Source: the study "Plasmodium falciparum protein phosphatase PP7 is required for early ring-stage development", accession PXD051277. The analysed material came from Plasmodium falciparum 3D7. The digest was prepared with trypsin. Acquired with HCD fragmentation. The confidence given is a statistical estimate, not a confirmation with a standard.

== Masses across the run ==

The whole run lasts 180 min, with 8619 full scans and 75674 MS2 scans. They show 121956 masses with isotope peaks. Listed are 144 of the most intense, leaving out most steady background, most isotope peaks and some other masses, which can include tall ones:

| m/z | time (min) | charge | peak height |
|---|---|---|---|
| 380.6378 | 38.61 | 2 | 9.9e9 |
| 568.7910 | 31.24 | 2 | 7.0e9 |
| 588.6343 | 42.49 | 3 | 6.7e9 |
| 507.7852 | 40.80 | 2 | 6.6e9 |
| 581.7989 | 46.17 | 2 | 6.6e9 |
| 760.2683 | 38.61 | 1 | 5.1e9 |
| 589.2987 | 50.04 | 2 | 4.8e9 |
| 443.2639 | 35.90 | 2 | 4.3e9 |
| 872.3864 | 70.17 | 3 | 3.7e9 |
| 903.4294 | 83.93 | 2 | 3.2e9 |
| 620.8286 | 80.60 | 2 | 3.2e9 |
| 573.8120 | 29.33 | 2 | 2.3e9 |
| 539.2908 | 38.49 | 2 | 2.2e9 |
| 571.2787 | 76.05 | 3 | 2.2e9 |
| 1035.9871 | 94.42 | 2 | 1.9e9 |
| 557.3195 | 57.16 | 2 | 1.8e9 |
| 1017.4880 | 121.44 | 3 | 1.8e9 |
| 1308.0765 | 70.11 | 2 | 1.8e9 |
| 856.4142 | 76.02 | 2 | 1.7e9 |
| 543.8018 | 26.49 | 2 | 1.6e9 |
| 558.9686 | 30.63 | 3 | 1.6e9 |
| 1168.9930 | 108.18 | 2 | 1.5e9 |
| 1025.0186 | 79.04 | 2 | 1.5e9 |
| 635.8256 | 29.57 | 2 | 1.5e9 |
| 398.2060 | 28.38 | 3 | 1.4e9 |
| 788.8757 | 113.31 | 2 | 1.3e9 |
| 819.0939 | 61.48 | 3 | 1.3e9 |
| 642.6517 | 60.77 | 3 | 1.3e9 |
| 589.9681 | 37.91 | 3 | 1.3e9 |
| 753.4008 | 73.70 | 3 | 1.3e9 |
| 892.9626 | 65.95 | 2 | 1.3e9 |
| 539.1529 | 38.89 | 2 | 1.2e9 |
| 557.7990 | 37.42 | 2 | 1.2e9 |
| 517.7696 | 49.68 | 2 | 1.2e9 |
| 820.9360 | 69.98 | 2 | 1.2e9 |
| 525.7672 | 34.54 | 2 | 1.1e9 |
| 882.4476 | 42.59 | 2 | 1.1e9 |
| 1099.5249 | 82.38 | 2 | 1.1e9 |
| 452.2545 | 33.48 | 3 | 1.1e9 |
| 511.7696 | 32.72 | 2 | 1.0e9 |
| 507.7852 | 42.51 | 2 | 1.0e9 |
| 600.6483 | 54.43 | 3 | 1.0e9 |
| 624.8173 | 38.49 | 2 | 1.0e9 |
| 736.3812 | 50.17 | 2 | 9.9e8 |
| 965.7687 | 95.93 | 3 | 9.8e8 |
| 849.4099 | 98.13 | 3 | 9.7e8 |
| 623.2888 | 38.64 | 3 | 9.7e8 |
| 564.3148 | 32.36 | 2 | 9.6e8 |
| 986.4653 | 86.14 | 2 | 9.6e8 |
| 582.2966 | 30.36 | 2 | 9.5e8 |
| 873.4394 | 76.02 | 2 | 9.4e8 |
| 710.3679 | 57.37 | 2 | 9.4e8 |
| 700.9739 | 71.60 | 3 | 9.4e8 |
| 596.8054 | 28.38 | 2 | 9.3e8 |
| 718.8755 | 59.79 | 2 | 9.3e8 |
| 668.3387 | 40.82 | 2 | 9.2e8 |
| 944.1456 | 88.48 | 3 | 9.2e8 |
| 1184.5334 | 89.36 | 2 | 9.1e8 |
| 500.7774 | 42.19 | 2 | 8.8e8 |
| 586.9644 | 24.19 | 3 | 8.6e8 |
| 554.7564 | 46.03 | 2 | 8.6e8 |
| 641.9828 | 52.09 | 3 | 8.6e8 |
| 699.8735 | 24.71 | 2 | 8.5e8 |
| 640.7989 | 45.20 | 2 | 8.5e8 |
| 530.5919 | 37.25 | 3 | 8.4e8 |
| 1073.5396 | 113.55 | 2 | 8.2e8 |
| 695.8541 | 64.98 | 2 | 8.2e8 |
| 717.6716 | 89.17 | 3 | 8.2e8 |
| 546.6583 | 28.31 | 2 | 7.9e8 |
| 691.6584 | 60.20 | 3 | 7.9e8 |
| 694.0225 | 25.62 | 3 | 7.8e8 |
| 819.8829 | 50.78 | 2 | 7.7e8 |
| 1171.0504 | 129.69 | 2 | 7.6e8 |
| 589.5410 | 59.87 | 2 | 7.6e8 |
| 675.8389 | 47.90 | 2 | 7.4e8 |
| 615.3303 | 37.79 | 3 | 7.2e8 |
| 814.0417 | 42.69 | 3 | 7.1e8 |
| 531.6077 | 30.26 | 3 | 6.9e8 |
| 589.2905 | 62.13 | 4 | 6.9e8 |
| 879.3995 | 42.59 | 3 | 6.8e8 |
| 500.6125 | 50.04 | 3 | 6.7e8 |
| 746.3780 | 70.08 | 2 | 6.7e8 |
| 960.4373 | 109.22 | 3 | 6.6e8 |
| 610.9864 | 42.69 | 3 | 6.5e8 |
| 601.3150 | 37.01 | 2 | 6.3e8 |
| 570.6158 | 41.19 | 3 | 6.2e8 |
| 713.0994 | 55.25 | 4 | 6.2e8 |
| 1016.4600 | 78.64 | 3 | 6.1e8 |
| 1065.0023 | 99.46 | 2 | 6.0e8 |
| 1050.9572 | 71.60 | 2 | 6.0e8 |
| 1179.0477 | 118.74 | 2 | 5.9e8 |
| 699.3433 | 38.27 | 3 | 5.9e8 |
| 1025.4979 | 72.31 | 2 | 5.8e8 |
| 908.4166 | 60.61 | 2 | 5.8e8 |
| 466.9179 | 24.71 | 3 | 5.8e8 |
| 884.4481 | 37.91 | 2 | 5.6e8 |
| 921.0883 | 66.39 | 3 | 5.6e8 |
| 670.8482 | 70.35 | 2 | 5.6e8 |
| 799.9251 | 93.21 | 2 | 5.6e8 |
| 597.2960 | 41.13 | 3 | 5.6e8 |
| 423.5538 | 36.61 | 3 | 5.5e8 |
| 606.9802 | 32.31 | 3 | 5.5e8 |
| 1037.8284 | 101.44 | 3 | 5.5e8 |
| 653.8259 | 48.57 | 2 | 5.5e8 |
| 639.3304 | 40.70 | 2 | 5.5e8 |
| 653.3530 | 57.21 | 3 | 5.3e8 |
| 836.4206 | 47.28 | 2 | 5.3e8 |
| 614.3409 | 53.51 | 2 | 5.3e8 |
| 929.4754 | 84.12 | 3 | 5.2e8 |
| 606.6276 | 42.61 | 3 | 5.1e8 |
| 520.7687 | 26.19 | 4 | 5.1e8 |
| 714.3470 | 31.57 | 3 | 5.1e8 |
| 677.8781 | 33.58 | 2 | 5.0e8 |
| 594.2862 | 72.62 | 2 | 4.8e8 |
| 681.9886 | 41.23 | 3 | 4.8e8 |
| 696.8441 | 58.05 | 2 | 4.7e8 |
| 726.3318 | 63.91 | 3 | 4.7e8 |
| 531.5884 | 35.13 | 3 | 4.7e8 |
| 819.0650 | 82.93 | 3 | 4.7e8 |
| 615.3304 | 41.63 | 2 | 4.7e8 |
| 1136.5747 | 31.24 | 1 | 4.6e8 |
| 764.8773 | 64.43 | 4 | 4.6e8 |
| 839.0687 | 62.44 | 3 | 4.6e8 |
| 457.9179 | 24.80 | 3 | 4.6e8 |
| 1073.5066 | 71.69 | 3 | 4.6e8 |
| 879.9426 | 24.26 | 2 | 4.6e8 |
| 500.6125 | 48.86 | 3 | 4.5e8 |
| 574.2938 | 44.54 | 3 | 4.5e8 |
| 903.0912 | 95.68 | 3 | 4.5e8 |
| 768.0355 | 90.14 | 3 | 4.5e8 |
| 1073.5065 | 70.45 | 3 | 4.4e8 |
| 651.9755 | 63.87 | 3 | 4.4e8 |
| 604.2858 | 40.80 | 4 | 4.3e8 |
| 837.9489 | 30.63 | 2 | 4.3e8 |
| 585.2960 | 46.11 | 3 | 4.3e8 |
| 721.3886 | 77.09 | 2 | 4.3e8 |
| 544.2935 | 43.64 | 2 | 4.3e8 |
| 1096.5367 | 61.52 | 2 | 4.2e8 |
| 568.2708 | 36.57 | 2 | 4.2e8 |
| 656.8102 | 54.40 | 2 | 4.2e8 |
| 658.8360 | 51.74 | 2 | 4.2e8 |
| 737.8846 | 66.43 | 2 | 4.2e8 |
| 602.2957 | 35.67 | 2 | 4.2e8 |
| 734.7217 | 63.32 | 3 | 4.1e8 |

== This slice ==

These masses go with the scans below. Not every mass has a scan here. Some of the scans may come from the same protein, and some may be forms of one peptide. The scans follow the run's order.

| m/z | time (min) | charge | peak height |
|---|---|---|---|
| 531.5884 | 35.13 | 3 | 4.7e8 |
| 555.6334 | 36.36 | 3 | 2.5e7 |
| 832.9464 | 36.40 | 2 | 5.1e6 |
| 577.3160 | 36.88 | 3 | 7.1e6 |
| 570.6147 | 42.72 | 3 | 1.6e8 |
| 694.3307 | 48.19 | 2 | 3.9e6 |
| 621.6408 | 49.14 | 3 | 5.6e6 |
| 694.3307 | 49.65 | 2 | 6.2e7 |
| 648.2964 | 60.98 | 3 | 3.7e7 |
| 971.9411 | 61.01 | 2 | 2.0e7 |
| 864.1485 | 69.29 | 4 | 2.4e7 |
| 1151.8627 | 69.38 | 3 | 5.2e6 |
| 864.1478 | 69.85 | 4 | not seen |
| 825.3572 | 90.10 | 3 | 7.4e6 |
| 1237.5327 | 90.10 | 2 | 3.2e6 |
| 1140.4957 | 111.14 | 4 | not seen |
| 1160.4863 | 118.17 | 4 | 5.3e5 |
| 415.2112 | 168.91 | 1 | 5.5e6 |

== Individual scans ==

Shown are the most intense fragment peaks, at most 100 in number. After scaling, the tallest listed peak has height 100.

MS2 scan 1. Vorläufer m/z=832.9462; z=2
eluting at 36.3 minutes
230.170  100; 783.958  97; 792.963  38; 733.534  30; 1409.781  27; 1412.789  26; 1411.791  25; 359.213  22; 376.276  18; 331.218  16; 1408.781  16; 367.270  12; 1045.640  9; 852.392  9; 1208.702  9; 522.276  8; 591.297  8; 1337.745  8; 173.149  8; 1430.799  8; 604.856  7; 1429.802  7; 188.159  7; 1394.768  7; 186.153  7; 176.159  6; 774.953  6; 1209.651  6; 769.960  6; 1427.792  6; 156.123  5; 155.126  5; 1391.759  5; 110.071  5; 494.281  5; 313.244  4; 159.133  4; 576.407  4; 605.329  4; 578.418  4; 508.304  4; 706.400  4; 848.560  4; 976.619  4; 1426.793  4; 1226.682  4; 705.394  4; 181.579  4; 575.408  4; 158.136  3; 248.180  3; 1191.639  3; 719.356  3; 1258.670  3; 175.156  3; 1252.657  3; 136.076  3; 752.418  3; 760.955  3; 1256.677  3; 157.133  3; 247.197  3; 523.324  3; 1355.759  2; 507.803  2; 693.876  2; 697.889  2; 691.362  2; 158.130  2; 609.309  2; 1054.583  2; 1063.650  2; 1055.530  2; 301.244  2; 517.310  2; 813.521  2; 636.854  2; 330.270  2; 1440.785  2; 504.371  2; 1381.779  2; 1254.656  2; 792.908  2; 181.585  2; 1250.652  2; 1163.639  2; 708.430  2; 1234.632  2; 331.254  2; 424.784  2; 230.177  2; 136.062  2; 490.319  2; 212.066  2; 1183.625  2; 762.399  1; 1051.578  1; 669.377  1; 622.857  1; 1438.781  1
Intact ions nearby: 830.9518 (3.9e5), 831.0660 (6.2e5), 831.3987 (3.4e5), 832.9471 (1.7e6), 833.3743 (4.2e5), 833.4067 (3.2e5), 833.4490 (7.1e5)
Likeliest peptide: (+229.16)-EYS(+79.97)QDK(+229.16)K(+229.16)
Match confidence: firm
From: Uncharacterized protein (PF3D7_0923400, Q8I2S2)
Peak identities: 230.17 (whole tag) | 783.96 (precursor-H3PO4++) | 733.53 (y2) | 359.21 (b1) | 376.28 (y1) | 331.22 (a1) | 1045.64 (y5-H3PO4) | 1208.70 (y6-H3PO4) | 522.28 (b2) | 591.30 (b3-H3PO4) | 604.86 (y6-H3PO4++) | 494.28 (a2) | 848.56 (y3) | 976.62 (y4) | 1191.64 (b6-H3PO4) | 719.36 (b4-H3PO4) | 136.08 (imm Y) | 523.32 (y5-H3PO4++)

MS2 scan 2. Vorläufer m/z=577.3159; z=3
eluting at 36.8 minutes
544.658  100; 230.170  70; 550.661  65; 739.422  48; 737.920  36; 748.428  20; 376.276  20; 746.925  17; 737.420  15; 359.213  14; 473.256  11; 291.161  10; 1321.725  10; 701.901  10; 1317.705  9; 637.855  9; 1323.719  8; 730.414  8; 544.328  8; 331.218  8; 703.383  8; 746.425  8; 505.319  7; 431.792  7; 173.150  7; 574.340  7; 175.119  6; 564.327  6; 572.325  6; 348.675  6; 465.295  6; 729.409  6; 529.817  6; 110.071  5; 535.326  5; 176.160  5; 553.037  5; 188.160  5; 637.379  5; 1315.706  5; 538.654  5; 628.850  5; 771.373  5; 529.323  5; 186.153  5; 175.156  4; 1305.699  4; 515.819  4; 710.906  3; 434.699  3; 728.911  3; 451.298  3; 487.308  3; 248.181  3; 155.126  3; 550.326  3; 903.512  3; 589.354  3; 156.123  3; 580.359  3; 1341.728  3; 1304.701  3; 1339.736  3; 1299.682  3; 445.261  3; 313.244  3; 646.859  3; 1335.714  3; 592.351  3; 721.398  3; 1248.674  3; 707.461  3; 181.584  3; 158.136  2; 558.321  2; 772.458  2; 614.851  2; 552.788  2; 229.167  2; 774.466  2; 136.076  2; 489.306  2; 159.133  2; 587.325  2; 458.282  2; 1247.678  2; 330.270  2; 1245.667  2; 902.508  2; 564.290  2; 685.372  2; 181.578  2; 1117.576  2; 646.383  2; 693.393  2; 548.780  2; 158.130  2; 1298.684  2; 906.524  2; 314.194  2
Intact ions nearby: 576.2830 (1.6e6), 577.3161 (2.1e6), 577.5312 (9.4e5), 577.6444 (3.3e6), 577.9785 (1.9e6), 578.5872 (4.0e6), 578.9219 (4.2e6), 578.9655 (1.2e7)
Likeliest peptide: (+229.16)-ENVK(+229.16)ES(+79.97)EK(+229.16)
Match confidence: firm
From: Uncharacterized protein (PF3D7_0923400, Q8I2S2)
Peak identities: 544.66 (precursor-H3PO4+++) | 230.17 (whole tag) | 376.28 (y1) | 359.21 (b1) | 473.26 (b2) | 544.33 (a3) | 331.22 (a1) | 703.38 (y4-H3PO4) | 505.32 (y2) | 574.34 (y3-H3PO4) | 564.33 (b6-H3PO4++) | 572.33 (b3) | 465.30 (b4++) | 529.82 (b5++) | 637.38 (y7-H3PO4++) | 628.85 (b7-H3PO4++) | 487.31 (y2-H2O) | 580.36 (y6-H3PO4++) | 445.26 (a2)

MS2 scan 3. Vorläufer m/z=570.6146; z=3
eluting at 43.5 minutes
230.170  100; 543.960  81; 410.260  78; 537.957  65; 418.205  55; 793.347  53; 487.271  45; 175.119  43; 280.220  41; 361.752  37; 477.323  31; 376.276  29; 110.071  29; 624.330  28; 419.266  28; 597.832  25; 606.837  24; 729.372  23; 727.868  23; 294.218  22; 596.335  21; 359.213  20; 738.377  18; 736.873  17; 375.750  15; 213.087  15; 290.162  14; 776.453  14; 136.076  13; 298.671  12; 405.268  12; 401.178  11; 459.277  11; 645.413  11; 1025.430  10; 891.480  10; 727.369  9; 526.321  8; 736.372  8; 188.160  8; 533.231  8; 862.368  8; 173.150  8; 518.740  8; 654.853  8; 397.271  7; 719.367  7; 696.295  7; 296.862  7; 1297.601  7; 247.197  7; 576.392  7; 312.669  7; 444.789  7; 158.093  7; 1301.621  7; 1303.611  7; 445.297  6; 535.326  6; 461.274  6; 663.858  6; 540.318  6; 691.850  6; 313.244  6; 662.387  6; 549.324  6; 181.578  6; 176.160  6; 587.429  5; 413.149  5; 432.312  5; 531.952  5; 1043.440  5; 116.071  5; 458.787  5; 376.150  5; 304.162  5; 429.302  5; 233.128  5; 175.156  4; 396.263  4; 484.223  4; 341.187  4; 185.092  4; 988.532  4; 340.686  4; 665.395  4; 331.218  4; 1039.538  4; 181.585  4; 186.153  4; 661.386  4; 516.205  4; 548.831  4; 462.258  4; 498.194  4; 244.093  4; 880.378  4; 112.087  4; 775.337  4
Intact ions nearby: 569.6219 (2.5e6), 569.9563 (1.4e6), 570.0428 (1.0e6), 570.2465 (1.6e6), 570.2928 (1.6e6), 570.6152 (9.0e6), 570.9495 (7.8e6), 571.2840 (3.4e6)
Likeliest peptide: (+229.16)-K(+229.16)YS(+79.97)PYDNER
Match confidence: firm
From: Uncharacterized protein (PF3D7_0923400, Q8I2S2)
Peak identities: 230.17 (whole tag) | 410.26 (b3-H3PO4++) | 537.96 (precursor-H3PO4+++) | 418.21 (y3) | 793.35 (y6) | 175.12 (y1) | 597.83 (b6-H3PO4++) | 294.22 (b1++) | 375.75 (b2++) | 136.08 (imm Y) | 401.18 (y3-NH3) | 1025.43 (y8-H3PO4) | 533.23 (y4) | 862.37 (y7-H3PO4) | 654.85 (b7-H3PO4++) | 696.30 (y5) | 158.09 (y1-NH3) | 540.32 (b5-H3PO4++) | 587.43 (b1) | 458.79 (b4-H3PO4++) | 376.15 (int PYD) | 304.16 (y2) | 516.21 (y4-NH3) | 112.09 (imm R-NH3) | 775.34 (y6-H2O)

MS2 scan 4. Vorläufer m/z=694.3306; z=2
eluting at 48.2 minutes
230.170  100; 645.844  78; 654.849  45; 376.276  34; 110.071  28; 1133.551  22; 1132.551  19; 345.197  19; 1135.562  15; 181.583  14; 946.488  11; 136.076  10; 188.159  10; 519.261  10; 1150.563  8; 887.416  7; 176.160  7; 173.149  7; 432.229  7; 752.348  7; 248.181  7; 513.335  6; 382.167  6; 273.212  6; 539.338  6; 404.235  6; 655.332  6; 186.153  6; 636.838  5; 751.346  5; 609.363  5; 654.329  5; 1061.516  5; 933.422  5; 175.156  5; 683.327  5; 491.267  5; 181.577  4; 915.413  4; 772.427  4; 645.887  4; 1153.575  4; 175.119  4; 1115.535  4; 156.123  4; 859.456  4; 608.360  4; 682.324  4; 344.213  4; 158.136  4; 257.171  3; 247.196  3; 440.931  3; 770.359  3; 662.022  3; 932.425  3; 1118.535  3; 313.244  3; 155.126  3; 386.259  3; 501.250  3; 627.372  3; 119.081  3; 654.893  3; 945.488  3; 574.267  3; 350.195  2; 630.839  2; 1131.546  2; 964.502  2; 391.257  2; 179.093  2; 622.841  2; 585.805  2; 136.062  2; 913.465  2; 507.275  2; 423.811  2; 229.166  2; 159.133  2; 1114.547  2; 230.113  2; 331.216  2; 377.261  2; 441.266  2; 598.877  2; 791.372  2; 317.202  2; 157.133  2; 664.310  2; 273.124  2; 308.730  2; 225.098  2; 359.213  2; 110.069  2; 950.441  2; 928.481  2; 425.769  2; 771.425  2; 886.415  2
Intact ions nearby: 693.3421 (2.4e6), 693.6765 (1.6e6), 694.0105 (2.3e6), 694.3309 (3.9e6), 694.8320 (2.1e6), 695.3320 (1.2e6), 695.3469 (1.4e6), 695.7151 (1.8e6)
Likeliest peptide: (+229.16)-DSSYS(+79.97)YK(+229.16)
Match confidence: firm
From: Uncharacterized protein (PF3D7_0923400, Q8I2S2)
Peak identities: 230.17 (whole tag) | 376.28 (y1) | 345.20 (b1) | 136.08 (imm Y) | 519.26 (b3) | 432.23 (b2) | 539.34 (y2) | 404.24 (a2) | 751.35 (b5-H3PO4) | 654.33 (a4) | 491.27 (a3) | 608.36 (y3-H3PO4) | 682.32 (b4) | 501.25 (b3-H2O) | 945.49 (y6-H3PO4) | 317.20 (a1) | 664.31 (b4-H2O) | 771.43 (y4-H3PO4)

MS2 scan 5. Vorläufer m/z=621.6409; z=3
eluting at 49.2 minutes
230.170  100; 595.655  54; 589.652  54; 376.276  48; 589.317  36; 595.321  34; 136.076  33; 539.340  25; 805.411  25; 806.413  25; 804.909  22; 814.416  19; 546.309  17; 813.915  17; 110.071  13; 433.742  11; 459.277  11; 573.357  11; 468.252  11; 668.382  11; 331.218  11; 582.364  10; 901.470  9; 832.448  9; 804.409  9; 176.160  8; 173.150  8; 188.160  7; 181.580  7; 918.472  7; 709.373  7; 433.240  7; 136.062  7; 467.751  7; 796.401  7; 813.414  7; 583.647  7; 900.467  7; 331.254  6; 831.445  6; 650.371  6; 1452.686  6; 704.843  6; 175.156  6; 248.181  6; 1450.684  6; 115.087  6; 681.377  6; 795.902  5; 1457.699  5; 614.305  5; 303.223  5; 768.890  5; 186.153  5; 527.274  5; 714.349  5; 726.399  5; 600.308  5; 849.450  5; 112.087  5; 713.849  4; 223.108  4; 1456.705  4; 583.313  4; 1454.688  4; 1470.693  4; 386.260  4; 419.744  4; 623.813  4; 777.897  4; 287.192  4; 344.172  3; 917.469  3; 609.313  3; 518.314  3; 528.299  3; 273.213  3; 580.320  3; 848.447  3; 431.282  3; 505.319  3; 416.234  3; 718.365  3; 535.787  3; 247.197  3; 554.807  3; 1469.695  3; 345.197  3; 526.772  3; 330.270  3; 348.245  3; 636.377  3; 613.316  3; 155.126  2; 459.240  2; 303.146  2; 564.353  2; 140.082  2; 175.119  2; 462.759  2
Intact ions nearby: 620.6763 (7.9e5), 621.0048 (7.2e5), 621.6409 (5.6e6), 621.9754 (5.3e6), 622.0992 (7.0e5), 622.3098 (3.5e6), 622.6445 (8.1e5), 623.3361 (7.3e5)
Likeliest peptide: (+229.16)-TQSYRS(+79.97)YEYK(+229.16)
Match confidence: firm
From: Uncharacterized protein (PF3D7_0923400, Q8I2S2)
Peak identities: 230.17 (whole tag) | 376.28 (y1) | 136.08 (imm Y) | 539.34 (y2) | 814.42 (y4-NH3) | 546.31 (b3) | 459.28 (b2) | 668.38 (y3) | 331.22 (b1) | 709.37 (b4) | 433.24 (b5++) | 467.75 (b6-H3PO4++) | 900.47 (y5-H3PO4) | 831.45 (y4) | 650.37 (y3-H2O) | 681.38 (a4) | 303.22 (a1) | 112.09 (imm R-NH3) | 518.31 (a3) | 528.30 (b3-H2O) | 848.45 (b5-NH3) | 431.28 (a2)

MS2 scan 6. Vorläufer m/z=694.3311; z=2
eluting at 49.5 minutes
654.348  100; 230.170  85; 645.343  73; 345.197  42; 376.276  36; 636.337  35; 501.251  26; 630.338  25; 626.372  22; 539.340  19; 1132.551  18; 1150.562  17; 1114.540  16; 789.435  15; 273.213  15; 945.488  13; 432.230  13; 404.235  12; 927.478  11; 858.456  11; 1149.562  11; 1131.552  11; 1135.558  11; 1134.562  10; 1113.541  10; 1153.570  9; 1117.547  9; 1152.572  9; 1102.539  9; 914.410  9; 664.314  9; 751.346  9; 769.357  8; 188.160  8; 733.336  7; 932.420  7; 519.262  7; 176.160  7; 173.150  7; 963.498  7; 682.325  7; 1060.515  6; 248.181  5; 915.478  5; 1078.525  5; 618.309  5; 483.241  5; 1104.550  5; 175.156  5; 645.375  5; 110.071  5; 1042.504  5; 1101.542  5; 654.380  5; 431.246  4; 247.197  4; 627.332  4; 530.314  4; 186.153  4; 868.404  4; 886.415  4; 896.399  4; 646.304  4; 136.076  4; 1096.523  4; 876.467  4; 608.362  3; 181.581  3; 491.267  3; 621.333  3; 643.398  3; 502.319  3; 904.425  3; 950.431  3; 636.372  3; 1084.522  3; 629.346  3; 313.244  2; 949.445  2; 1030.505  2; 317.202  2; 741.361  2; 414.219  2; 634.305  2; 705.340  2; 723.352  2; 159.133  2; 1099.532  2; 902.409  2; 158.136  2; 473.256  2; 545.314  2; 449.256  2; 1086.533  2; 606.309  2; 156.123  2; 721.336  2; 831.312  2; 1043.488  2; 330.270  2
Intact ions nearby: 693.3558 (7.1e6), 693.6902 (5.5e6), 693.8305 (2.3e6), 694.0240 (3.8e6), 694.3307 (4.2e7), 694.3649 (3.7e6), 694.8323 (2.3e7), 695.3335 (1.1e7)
Same precursor as scan 4. A modification may sit on another residue here, which would move the fragments between the two sites. The peaks in common include scan 4's b1, b2, y1 and y2.
Likeliest peptide: (+229.16)-DSS(+79.97)YSYK(+229.16)
Match confidence: good
From: Uncharacterized protein (PF3D7_0923400, Q8I2S2)
Peak identities: 230.17 (whole tag) | 645.34 (precursor-H3PO4++) | 345.20 (b1) | 376.28 (y1) | 501.25 (b3-H3PO4) | 626.37 (y3) | 539.34 (y2) | 789.44 (y4) | 945.49 (y6-H3PO4) | 432.23 (b2) | 404.24 (a2) | 858.46 (y5-H3PO4) | 914.41 (b6-H3PO4) | 664.31 (b4-H3PO4) | 751.35 (b5-H3PO4) | 136.08 (imm Y) | 608.36 (y3-H2O) | 317.20 (a1) | 414.22 (b2-H2O) | 831.31 (b5-H2O)

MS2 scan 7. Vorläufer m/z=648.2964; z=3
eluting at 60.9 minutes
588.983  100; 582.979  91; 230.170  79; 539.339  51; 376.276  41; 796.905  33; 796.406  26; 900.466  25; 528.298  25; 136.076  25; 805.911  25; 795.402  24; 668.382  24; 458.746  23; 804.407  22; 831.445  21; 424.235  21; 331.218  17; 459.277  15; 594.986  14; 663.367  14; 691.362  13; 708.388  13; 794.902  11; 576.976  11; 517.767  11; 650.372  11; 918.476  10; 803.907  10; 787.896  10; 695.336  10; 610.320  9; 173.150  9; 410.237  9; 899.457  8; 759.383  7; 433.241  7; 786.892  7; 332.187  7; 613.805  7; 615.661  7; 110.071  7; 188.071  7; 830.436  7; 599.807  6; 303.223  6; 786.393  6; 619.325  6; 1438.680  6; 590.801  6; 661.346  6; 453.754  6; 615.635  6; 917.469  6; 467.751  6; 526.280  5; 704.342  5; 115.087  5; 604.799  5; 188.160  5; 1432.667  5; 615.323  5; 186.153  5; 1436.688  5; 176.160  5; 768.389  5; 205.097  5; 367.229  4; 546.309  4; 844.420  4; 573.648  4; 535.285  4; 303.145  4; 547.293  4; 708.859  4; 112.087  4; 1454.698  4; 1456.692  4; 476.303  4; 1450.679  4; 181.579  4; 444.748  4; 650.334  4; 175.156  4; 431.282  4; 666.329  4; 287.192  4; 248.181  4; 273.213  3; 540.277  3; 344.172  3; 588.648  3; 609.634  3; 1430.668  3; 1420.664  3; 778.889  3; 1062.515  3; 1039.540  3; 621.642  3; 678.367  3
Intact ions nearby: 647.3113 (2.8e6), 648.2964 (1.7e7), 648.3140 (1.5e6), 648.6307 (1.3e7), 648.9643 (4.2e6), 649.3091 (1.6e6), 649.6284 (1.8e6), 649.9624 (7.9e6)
Relative to scan 5, this peptide measures about 79.97 Da heavier. The peaks in common include that scan's b1, b2, y1, y2, y3 and y4.
Likeliest peptide: (+229.16)-TQS(+79.97)YRS(+79.97)YEYK(+229.16)
Match confidence: good
From: Uncharacterized protein (PF3D7_0923400, Q8I2S2)
Peak identities: 230.17 (whole tag) | 539.34 (y2) | 376.28 (y1) | 900.47 (y5-H3PO4) | 528.30 (b3-H3PO4) | 136.08 (imm Y) | 668.38 (y3) | 831.45 (y4) | 424.24 (b5-H3PO4++) | 331.22 (b1) | 459.28 (b2) | 691.36 (b4-H3PO4) | 650.37 (y3-H2O) | 610.32 (y7-H3PO4++) | 303.22 (a1) | 615.64 (precursor-H3PO4+++) | 112.09 (imm R-NH3) | 431.28 (a2)

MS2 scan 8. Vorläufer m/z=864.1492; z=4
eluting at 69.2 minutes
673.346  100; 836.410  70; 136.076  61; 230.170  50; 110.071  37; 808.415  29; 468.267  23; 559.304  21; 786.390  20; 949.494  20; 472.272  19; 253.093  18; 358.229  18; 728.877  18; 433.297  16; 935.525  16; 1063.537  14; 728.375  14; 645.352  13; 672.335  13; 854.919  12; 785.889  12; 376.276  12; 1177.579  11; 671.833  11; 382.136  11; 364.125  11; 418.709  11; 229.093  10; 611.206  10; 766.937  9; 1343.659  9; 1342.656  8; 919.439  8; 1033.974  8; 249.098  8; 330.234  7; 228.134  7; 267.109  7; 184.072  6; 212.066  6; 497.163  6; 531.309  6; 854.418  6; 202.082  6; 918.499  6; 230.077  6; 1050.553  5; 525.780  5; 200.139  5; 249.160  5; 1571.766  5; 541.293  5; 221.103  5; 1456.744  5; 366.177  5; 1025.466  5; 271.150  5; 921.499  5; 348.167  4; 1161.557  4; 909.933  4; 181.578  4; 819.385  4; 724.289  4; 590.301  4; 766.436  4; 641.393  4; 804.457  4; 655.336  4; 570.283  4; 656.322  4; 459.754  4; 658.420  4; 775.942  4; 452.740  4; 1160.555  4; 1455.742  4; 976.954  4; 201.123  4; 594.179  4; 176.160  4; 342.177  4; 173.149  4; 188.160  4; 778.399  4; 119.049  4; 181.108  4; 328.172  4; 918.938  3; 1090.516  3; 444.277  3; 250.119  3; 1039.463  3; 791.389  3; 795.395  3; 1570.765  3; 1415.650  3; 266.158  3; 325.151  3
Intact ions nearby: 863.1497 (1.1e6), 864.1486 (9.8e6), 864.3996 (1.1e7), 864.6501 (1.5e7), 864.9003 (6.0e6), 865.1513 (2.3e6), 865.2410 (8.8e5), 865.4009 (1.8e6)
Likeliest peptide: (+229.16)-QNSNYINNINDEHDIYEDNYS(+79.97)RGK(+229.16)
Match confidence: firm
From: Uncharacterized protein (PF3D7_0923400, Q8I2S2)
Peak identities: 673.35 (b4) | 836.41 (b5) | 136.08 (imm Y) | 230.17 (whole tag) | 110.07 (imm H) | 808.42 (a5) | 468.27 (y6-H3PO4++) | 559.30 (b3) | 786.39 (y11-H3PO4++ M+1) | 949.49 (b6) | 472.27 (b2) | 253.09 (int HD) | 358.23 (b1) | 728.88 (y10-H3PO4++ M+1) | 433.30 (y2) | 935.53 (y6-H3PO4) | 1063.54 (b7) | 728.38 (y10-H3PO4++) | 645.35 (a4) | 672.34 (y9-H3PO4++ M+1) | 785.89 (y11-H3PO4++) | 376.28 (y1) | 1177.58 (b8) | 671.83 (y9-H3PO4++) | 382.14 (int DEH) | 364.13 (int DEH-H2O) | 229.09 (int NN) | 1343.66 (y9-H3PO4 M+1) | 1342.66 (y9-H3PO4) | 249.10 (int EH-H2O) | 330.23 (a1) | 228.13 (int IN) | 267.11 (int EH) | 184.07 (int NS-H2O) | 497.16 (int DEHD) | 531.31 (a3) | 854.42 (y12-H3PO4++) | 202.08 (int NS) | 230.08 (int ND) | 1050.55 (y7-H3PO4) | 525.78 (y7-H3PO4++) | 200.14 (int IN-CO) | 1571.77 (y11-H3PO4 M+1) | 541.29 (b3-H2O) | 1456.74 (y10-H3PO4 M+1) | 366.18 (int HDI) | 921.50 (a6) | 1161.56 (b8-NH3 M+1) | 819.39 (b5-NH3) | 590.30 (y8-H3PO4++) | 655.34 (b4-H2O) | 656.32 (b4-NH3) | 658.42 (y4-H3PO4) | 1160.56 (b8-NH3) | 1455.74 (y10-H3PO4) | 342.18 (int INN) | 918.94 (y13-H3PO4++) | 444.28 (a2) | 1570.77 (y11-H3PO4)

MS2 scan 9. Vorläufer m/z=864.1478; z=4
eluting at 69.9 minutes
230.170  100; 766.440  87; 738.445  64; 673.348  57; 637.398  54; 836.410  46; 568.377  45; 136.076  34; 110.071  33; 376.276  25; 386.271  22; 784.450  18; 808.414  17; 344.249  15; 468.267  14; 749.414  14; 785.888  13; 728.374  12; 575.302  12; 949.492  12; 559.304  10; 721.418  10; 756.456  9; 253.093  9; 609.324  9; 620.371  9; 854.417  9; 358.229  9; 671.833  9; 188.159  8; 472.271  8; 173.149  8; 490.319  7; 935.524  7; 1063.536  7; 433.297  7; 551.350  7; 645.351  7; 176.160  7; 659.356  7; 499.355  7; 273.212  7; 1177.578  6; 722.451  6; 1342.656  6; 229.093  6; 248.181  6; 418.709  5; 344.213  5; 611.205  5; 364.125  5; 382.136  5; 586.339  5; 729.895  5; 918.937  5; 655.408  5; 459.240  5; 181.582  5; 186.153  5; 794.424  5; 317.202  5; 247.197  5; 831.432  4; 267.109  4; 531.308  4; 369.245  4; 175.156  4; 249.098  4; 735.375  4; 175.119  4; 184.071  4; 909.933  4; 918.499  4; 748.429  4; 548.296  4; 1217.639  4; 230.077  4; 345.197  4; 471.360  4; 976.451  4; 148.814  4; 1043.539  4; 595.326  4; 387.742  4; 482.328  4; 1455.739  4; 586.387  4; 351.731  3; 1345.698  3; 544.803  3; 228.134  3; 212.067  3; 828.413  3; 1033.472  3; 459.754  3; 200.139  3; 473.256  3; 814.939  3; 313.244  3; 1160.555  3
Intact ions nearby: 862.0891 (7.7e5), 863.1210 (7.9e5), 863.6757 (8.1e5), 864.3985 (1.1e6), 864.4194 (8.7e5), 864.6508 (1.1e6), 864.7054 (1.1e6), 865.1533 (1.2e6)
The same precursor as scan 8. Recurring here: that scan's b3, b4, b5, b6, b7, b8, y1 and y2.
Likeliest peptide: (+229.16)-QNSNYINNINDEHDIYEDNYS(+79.97)RGK(+229.16)
Match confidence: firm
From: Uncharacterized protein (PF3D7_0923400, Q8I2S2)
Peak identities: 230.17 (whole tag) | 673.35 (b4) | 836.41 (b5) | 136.08 (imm Y) | 110.07 (imm H) | 376.28 (y1) | 808.41 (a5) | 468.27 (y6-H3PO4++) | 785.89 (y11-H3PO4++) | 728.37 (y10-H3PO4++) | 949.49 (b6) | 559.30 (b3) | 854.42 (y12-H3PO4++) | 358.23 (b1) | 671.83 (y9-H3PO4++) | 472.27 (b2) | 935.52 (y6-H3PO4) | 1063.54 (b7) | 433.30 (y2) | 645.35 (a4) | 1177.58 (b8) | 1342.66 (y9-H3PO4) | 364.13 (int DEH-H2O) | 382.14 (int DEH) | 918.94 (y13-H3PO4++) | 531.31 (a3) | 976.45 (y14-H3PO4++) | 1455.74 (y10-H3PO4) | 1033.47 (y15-H3PO4++) | 1160.56 (b8-NH3)

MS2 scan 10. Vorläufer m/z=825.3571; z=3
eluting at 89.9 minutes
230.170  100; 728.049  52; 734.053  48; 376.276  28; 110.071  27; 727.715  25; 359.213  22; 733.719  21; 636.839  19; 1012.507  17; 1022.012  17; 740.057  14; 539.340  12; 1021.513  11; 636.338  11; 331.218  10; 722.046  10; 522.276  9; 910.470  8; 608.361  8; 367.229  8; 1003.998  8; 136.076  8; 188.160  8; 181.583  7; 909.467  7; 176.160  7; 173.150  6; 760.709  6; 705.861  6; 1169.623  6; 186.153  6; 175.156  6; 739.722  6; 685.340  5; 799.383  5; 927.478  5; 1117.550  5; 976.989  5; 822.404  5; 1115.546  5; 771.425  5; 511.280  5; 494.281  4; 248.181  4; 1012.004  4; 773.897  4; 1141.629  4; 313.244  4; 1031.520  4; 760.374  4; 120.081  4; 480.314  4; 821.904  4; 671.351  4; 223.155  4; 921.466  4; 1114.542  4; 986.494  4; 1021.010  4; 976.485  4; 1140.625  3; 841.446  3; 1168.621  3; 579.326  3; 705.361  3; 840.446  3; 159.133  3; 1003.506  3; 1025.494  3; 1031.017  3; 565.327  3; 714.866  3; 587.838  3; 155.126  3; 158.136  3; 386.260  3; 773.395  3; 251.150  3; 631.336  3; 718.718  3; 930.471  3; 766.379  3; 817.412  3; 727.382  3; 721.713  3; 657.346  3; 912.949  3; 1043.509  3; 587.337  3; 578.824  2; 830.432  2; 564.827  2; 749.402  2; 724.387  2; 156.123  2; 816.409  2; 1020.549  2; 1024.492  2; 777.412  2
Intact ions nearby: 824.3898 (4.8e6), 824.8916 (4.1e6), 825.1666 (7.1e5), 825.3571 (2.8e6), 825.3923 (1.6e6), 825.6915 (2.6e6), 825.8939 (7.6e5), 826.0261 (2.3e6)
Likeliest peptide: (+229.16)-EYYNK(+229.16)DS(+79.97)S(+79.97)YS(+79.97)YK(+229.16)
Match confidence: good
From: Uncharacterized protein (PF3D7_0923400, Q8I2S2)
Peak identities: 230.17 (whole tag) | 376.28 (y1) | 359.21 (b1) | 539.34 (y2) | 636.34 (b6++) | 331.22 (a1) | 522.28 (b2) | 608.36 (y3-H3PO4) | 136.08 (imm Y) | 685.34 (b3) | 799.38 (b4) | 771.43 (y4-H3PO4) | 494.28 (a2) | 579.33 (b5++ M+1) | 657.35 (a3) | 578.82 (b5++)

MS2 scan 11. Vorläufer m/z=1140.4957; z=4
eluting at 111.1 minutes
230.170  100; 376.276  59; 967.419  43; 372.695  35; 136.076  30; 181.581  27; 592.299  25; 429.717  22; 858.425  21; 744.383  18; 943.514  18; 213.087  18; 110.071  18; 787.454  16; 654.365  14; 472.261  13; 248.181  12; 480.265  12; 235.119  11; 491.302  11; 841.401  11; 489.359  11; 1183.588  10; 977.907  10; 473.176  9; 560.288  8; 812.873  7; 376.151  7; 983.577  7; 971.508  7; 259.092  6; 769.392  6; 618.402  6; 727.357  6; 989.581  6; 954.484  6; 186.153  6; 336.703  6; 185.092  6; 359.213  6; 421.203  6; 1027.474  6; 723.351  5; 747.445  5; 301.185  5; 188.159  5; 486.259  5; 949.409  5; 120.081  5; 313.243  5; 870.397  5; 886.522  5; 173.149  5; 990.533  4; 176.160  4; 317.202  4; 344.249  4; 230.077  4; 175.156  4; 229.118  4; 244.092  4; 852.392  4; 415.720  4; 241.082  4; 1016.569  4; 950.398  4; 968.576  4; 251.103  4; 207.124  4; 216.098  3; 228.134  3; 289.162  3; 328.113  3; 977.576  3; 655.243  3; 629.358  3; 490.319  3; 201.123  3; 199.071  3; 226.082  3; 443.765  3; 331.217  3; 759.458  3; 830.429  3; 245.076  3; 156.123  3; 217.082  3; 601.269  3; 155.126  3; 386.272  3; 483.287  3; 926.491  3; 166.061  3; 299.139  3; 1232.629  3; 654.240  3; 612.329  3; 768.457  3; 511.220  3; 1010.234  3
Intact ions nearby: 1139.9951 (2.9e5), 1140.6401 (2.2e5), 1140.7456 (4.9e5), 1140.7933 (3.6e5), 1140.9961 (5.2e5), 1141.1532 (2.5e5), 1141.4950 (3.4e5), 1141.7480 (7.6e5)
Likeliest peptide: (+229.16)-RNEDNIPDYYDNYS(+79.97)EFSMERVNLNEDEEDYDK(+229.16)
Match confidence: speculative
Lower-ranked matches: (+229.16)-RNEDNIPDYYDNYSEFS(+79.97)MERVNLNEDEEDYDK(+229.16) (speculative); (+229.16)-RNEDNIPDYYDNY(+79.97)SEFSMERVNLNEDEEDYDK(+229.16) (speculative)
Positional isomers that this scan does not fully resolve.
From: Uncharacterized protein (PF3D7_0923400, Q8I2S2)
Peak identities for the leading candidate: 230.17 (whole tag) | 376.28 (y1) | 372.70 (b4++) | 136.08 (imm Y) | 592.30 (b8++) | 429.72 (b5++) | 858.43 (b5) | 744.38 (b4) | 943.51 (a6) | 654.37 (y3) | 491.30 (y2) | 841.40 (b5-NH3) | 1183.59 (b8) | 812.87 (b11++) | 376.15 (int PDY) | 971.51 (b6) | 769.39 (y4) | 727.36 (b4-NH3) | 954.48 (b6-NH3) | 421.20 (b5-NH3++) | 1027.47 (y6) | 486.26 (b6++) | 120.08 (imm F) | 629.36 (b3) | 830.43 (a5) | 386.27 (b1) | 483.29 (b2-NH3) | 654.24 (int PDYYD) | 612.33 (b3-NH3)

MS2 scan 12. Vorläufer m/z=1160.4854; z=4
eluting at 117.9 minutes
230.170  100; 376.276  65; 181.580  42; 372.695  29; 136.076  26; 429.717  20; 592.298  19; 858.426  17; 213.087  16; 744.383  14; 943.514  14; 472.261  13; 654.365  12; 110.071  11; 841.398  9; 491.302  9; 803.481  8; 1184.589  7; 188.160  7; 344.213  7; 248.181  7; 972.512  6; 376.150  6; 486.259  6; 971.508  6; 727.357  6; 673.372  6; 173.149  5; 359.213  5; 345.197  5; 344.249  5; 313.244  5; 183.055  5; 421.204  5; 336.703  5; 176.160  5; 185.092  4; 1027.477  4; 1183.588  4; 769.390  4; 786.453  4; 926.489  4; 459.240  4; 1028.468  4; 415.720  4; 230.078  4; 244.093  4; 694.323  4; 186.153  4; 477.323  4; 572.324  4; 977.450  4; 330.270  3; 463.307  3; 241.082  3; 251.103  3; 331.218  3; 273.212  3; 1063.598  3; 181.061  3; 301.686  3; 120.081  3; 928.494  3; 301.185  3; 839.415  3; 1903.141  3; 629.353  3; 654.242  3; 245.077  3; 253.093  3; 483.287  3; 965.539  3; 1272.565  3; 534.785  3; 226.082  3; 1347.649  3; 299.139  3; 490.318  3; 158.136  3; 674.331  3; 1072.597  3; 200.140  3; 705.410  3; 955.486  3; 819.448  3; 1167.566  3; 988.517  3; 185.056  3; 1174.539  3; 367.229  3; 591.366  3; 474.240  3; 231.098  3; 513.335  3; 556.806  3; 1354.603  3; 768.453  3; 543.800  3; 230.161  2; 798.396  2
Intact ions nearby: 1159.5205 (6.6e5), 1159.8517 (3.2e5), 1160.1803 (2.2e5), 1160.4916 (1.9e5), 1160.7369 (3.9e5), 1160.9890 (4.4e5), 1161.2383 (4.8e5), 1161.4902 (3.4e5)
Likeliest peptide: (+229.16)-RNEDNIPDYY(+79.97)DNYS(+79.97)EFSMERVNLNEDEEDYDK(+229.16)
Match confidence: speculative
Lower-ranked matches: (+229.16)-RNEDNIPDYY(+79.97)DNYSEFS(+79.97)MERVNLNEDEEDYDK(+229.16) (speculative); (+229.16)-RNEDNIPDYYDNYS(+79.97)EFS(+79.97)MERVNLNEDEEDYDK(+229.16) (speculative); (+229.16)-RNEDNIPDY(+79.97)YDNYS(+79.97)EFSMERVNLNEDEEDYDK(+229.16) (speculative)
Positional isomers that this scan does not fully resolve.
From: Uncharacterized protein (PF3D7_0923400, Q8I2S2), if the peptide is right
Peak identities for the leading candidate: 230.17 (whole tag) | 376.28 (y1) | 372.70 (b4++) | 136.08 (imm Y) | 429.72 (b5++) | 592.30 (b8++) | 858.43 (b5) | 744.38 (b4) | 943.51 (a6) | 654.37 (y3) | 841.40 (b5-NH3) | 491.30 (y2) | 972.51 (b6 M+1) | 376.15 (int PDY) | 486.26 (b6++) | 971.51 (b6) | 727.36 (b4-NH3) | 421.20 (b5-NH3++) | 1027.48 (y6) | 1183.59 (b8) | 769.39 (y4) | 120.08 (imm F) | 629.35 (b3) | 483.29 (b2-NH3) | 534.79 (b7++)

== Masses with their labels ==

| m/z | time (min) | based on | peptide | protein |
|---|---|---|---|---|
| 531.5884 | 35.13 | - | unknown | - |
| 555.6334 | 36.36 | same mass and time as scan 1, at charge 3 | (+229.16)-EYS(+79.97)QDK(+229.16)K(+229.16) | Uncharacterized protein (Q8I2S2) |
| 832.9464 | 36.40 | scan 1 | (+229.16)-EYS(+79.97)QDK(+229.16)K(+229.16) | Uncharacterized protein (Q8I2S2) |
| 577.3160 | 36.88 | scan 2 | (+229.16)-ENVK(+229.16)ES(+79.97)EK(+229.16) | Uncharacterized protein (Q8I2S2) |
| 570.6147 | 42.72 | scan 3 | (+229.16)-K(+229.16)YS(+79.97)PYDNER | Uncharacterized protein (Q8I2S2) |
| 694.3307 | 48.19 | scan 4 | (+229.16)-DSSYS(+79.97)YK(+229.16) | Uncharacterized protein (Q8I2S2) |
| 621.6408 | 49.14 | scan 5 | (+229.16)-TQSYRS(+79.97)YEYK(+229.16) | Uncharacterized protein (Q8I2S2) |
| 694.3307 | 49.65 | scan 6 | (+229.16)-DSS(+79.97)YSYK(+229.16) | Uncharacterized protein (Q8I2S2) |
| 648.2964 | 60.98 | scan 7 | (+229.16)-TQS(+79.97)YRS(+79.97)YEYK(+229.16) | Uncharacterized protein (Q8I2S2) |
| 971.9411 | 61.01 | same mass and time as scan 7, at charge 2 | (+229.16)-TQS(+79.97)YRS(+79.97)YEYK(+229.16) | Uncharacterized protein (Q8I2S2) |
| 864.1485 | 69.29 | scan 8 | (+229.16)-QNSNYINNINDEHDIYEDNYS(+79.97)RGK(+229.16) | Uncharacterized protein (Q8I2S2) |
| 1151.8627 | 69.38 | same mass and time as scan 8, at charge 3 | (+229.16)-QNSNYINNINDEHDIYEDNYS(+79.97)RGK(+229.16) | Uncharacterized protein (Q8I2S2) |
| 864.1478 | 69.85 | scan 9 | (+229.16)-QNSNYINNINDEHDIYEDNYS(+79.97)RGK(+229.16) | Uncharacterized protein (Q8I2S2) |
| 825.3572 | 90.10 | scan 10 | (+229.16)-EYYNK(+229.16)DS(+79.97)S(+79.97)YS(+79.97)YK(+229.16) | Uncharacterized protein (Q8I2S2) |
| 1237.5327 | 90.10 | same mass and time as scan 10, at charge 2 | (+229.16)-EYYNK(+229.16)DS(+79.97)S(+79.97)YS(+79.97)YK(+229.16) | Uncharacterized protein (Q8I2S2) |
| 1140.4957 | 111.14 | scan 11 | (+229.16)-RNEDNIPDYYDNYS(+79.97)EFSMERVNLNEDEEDYDK(+229.16) (site uncertain) | Uncharacterized protein (Q8I2S2) |
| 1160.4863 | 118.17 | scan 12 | (+229.16)-RNEDNIPDYY(+79.97)DNYS(+79.97)EFSMERVNLNEDEEDYDK(+229.16) (only a guess) | Uncharacterized protein (Q8I2S2), if the peptide is right |
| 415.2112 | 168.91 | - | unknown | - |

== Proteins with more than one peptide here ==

- Scans 1, 2, 3, 4, 5, 6, 7, 8, 9, 10 and 11: 8 peptides of Uncharacterized protein (PF3D7_0923400, Q8I2S2). These scans cover residues 36-43, 48-81, 105-111, 115-126, 134-165 and 187-195 of its 1104 residues. Scan 12 may belong here too.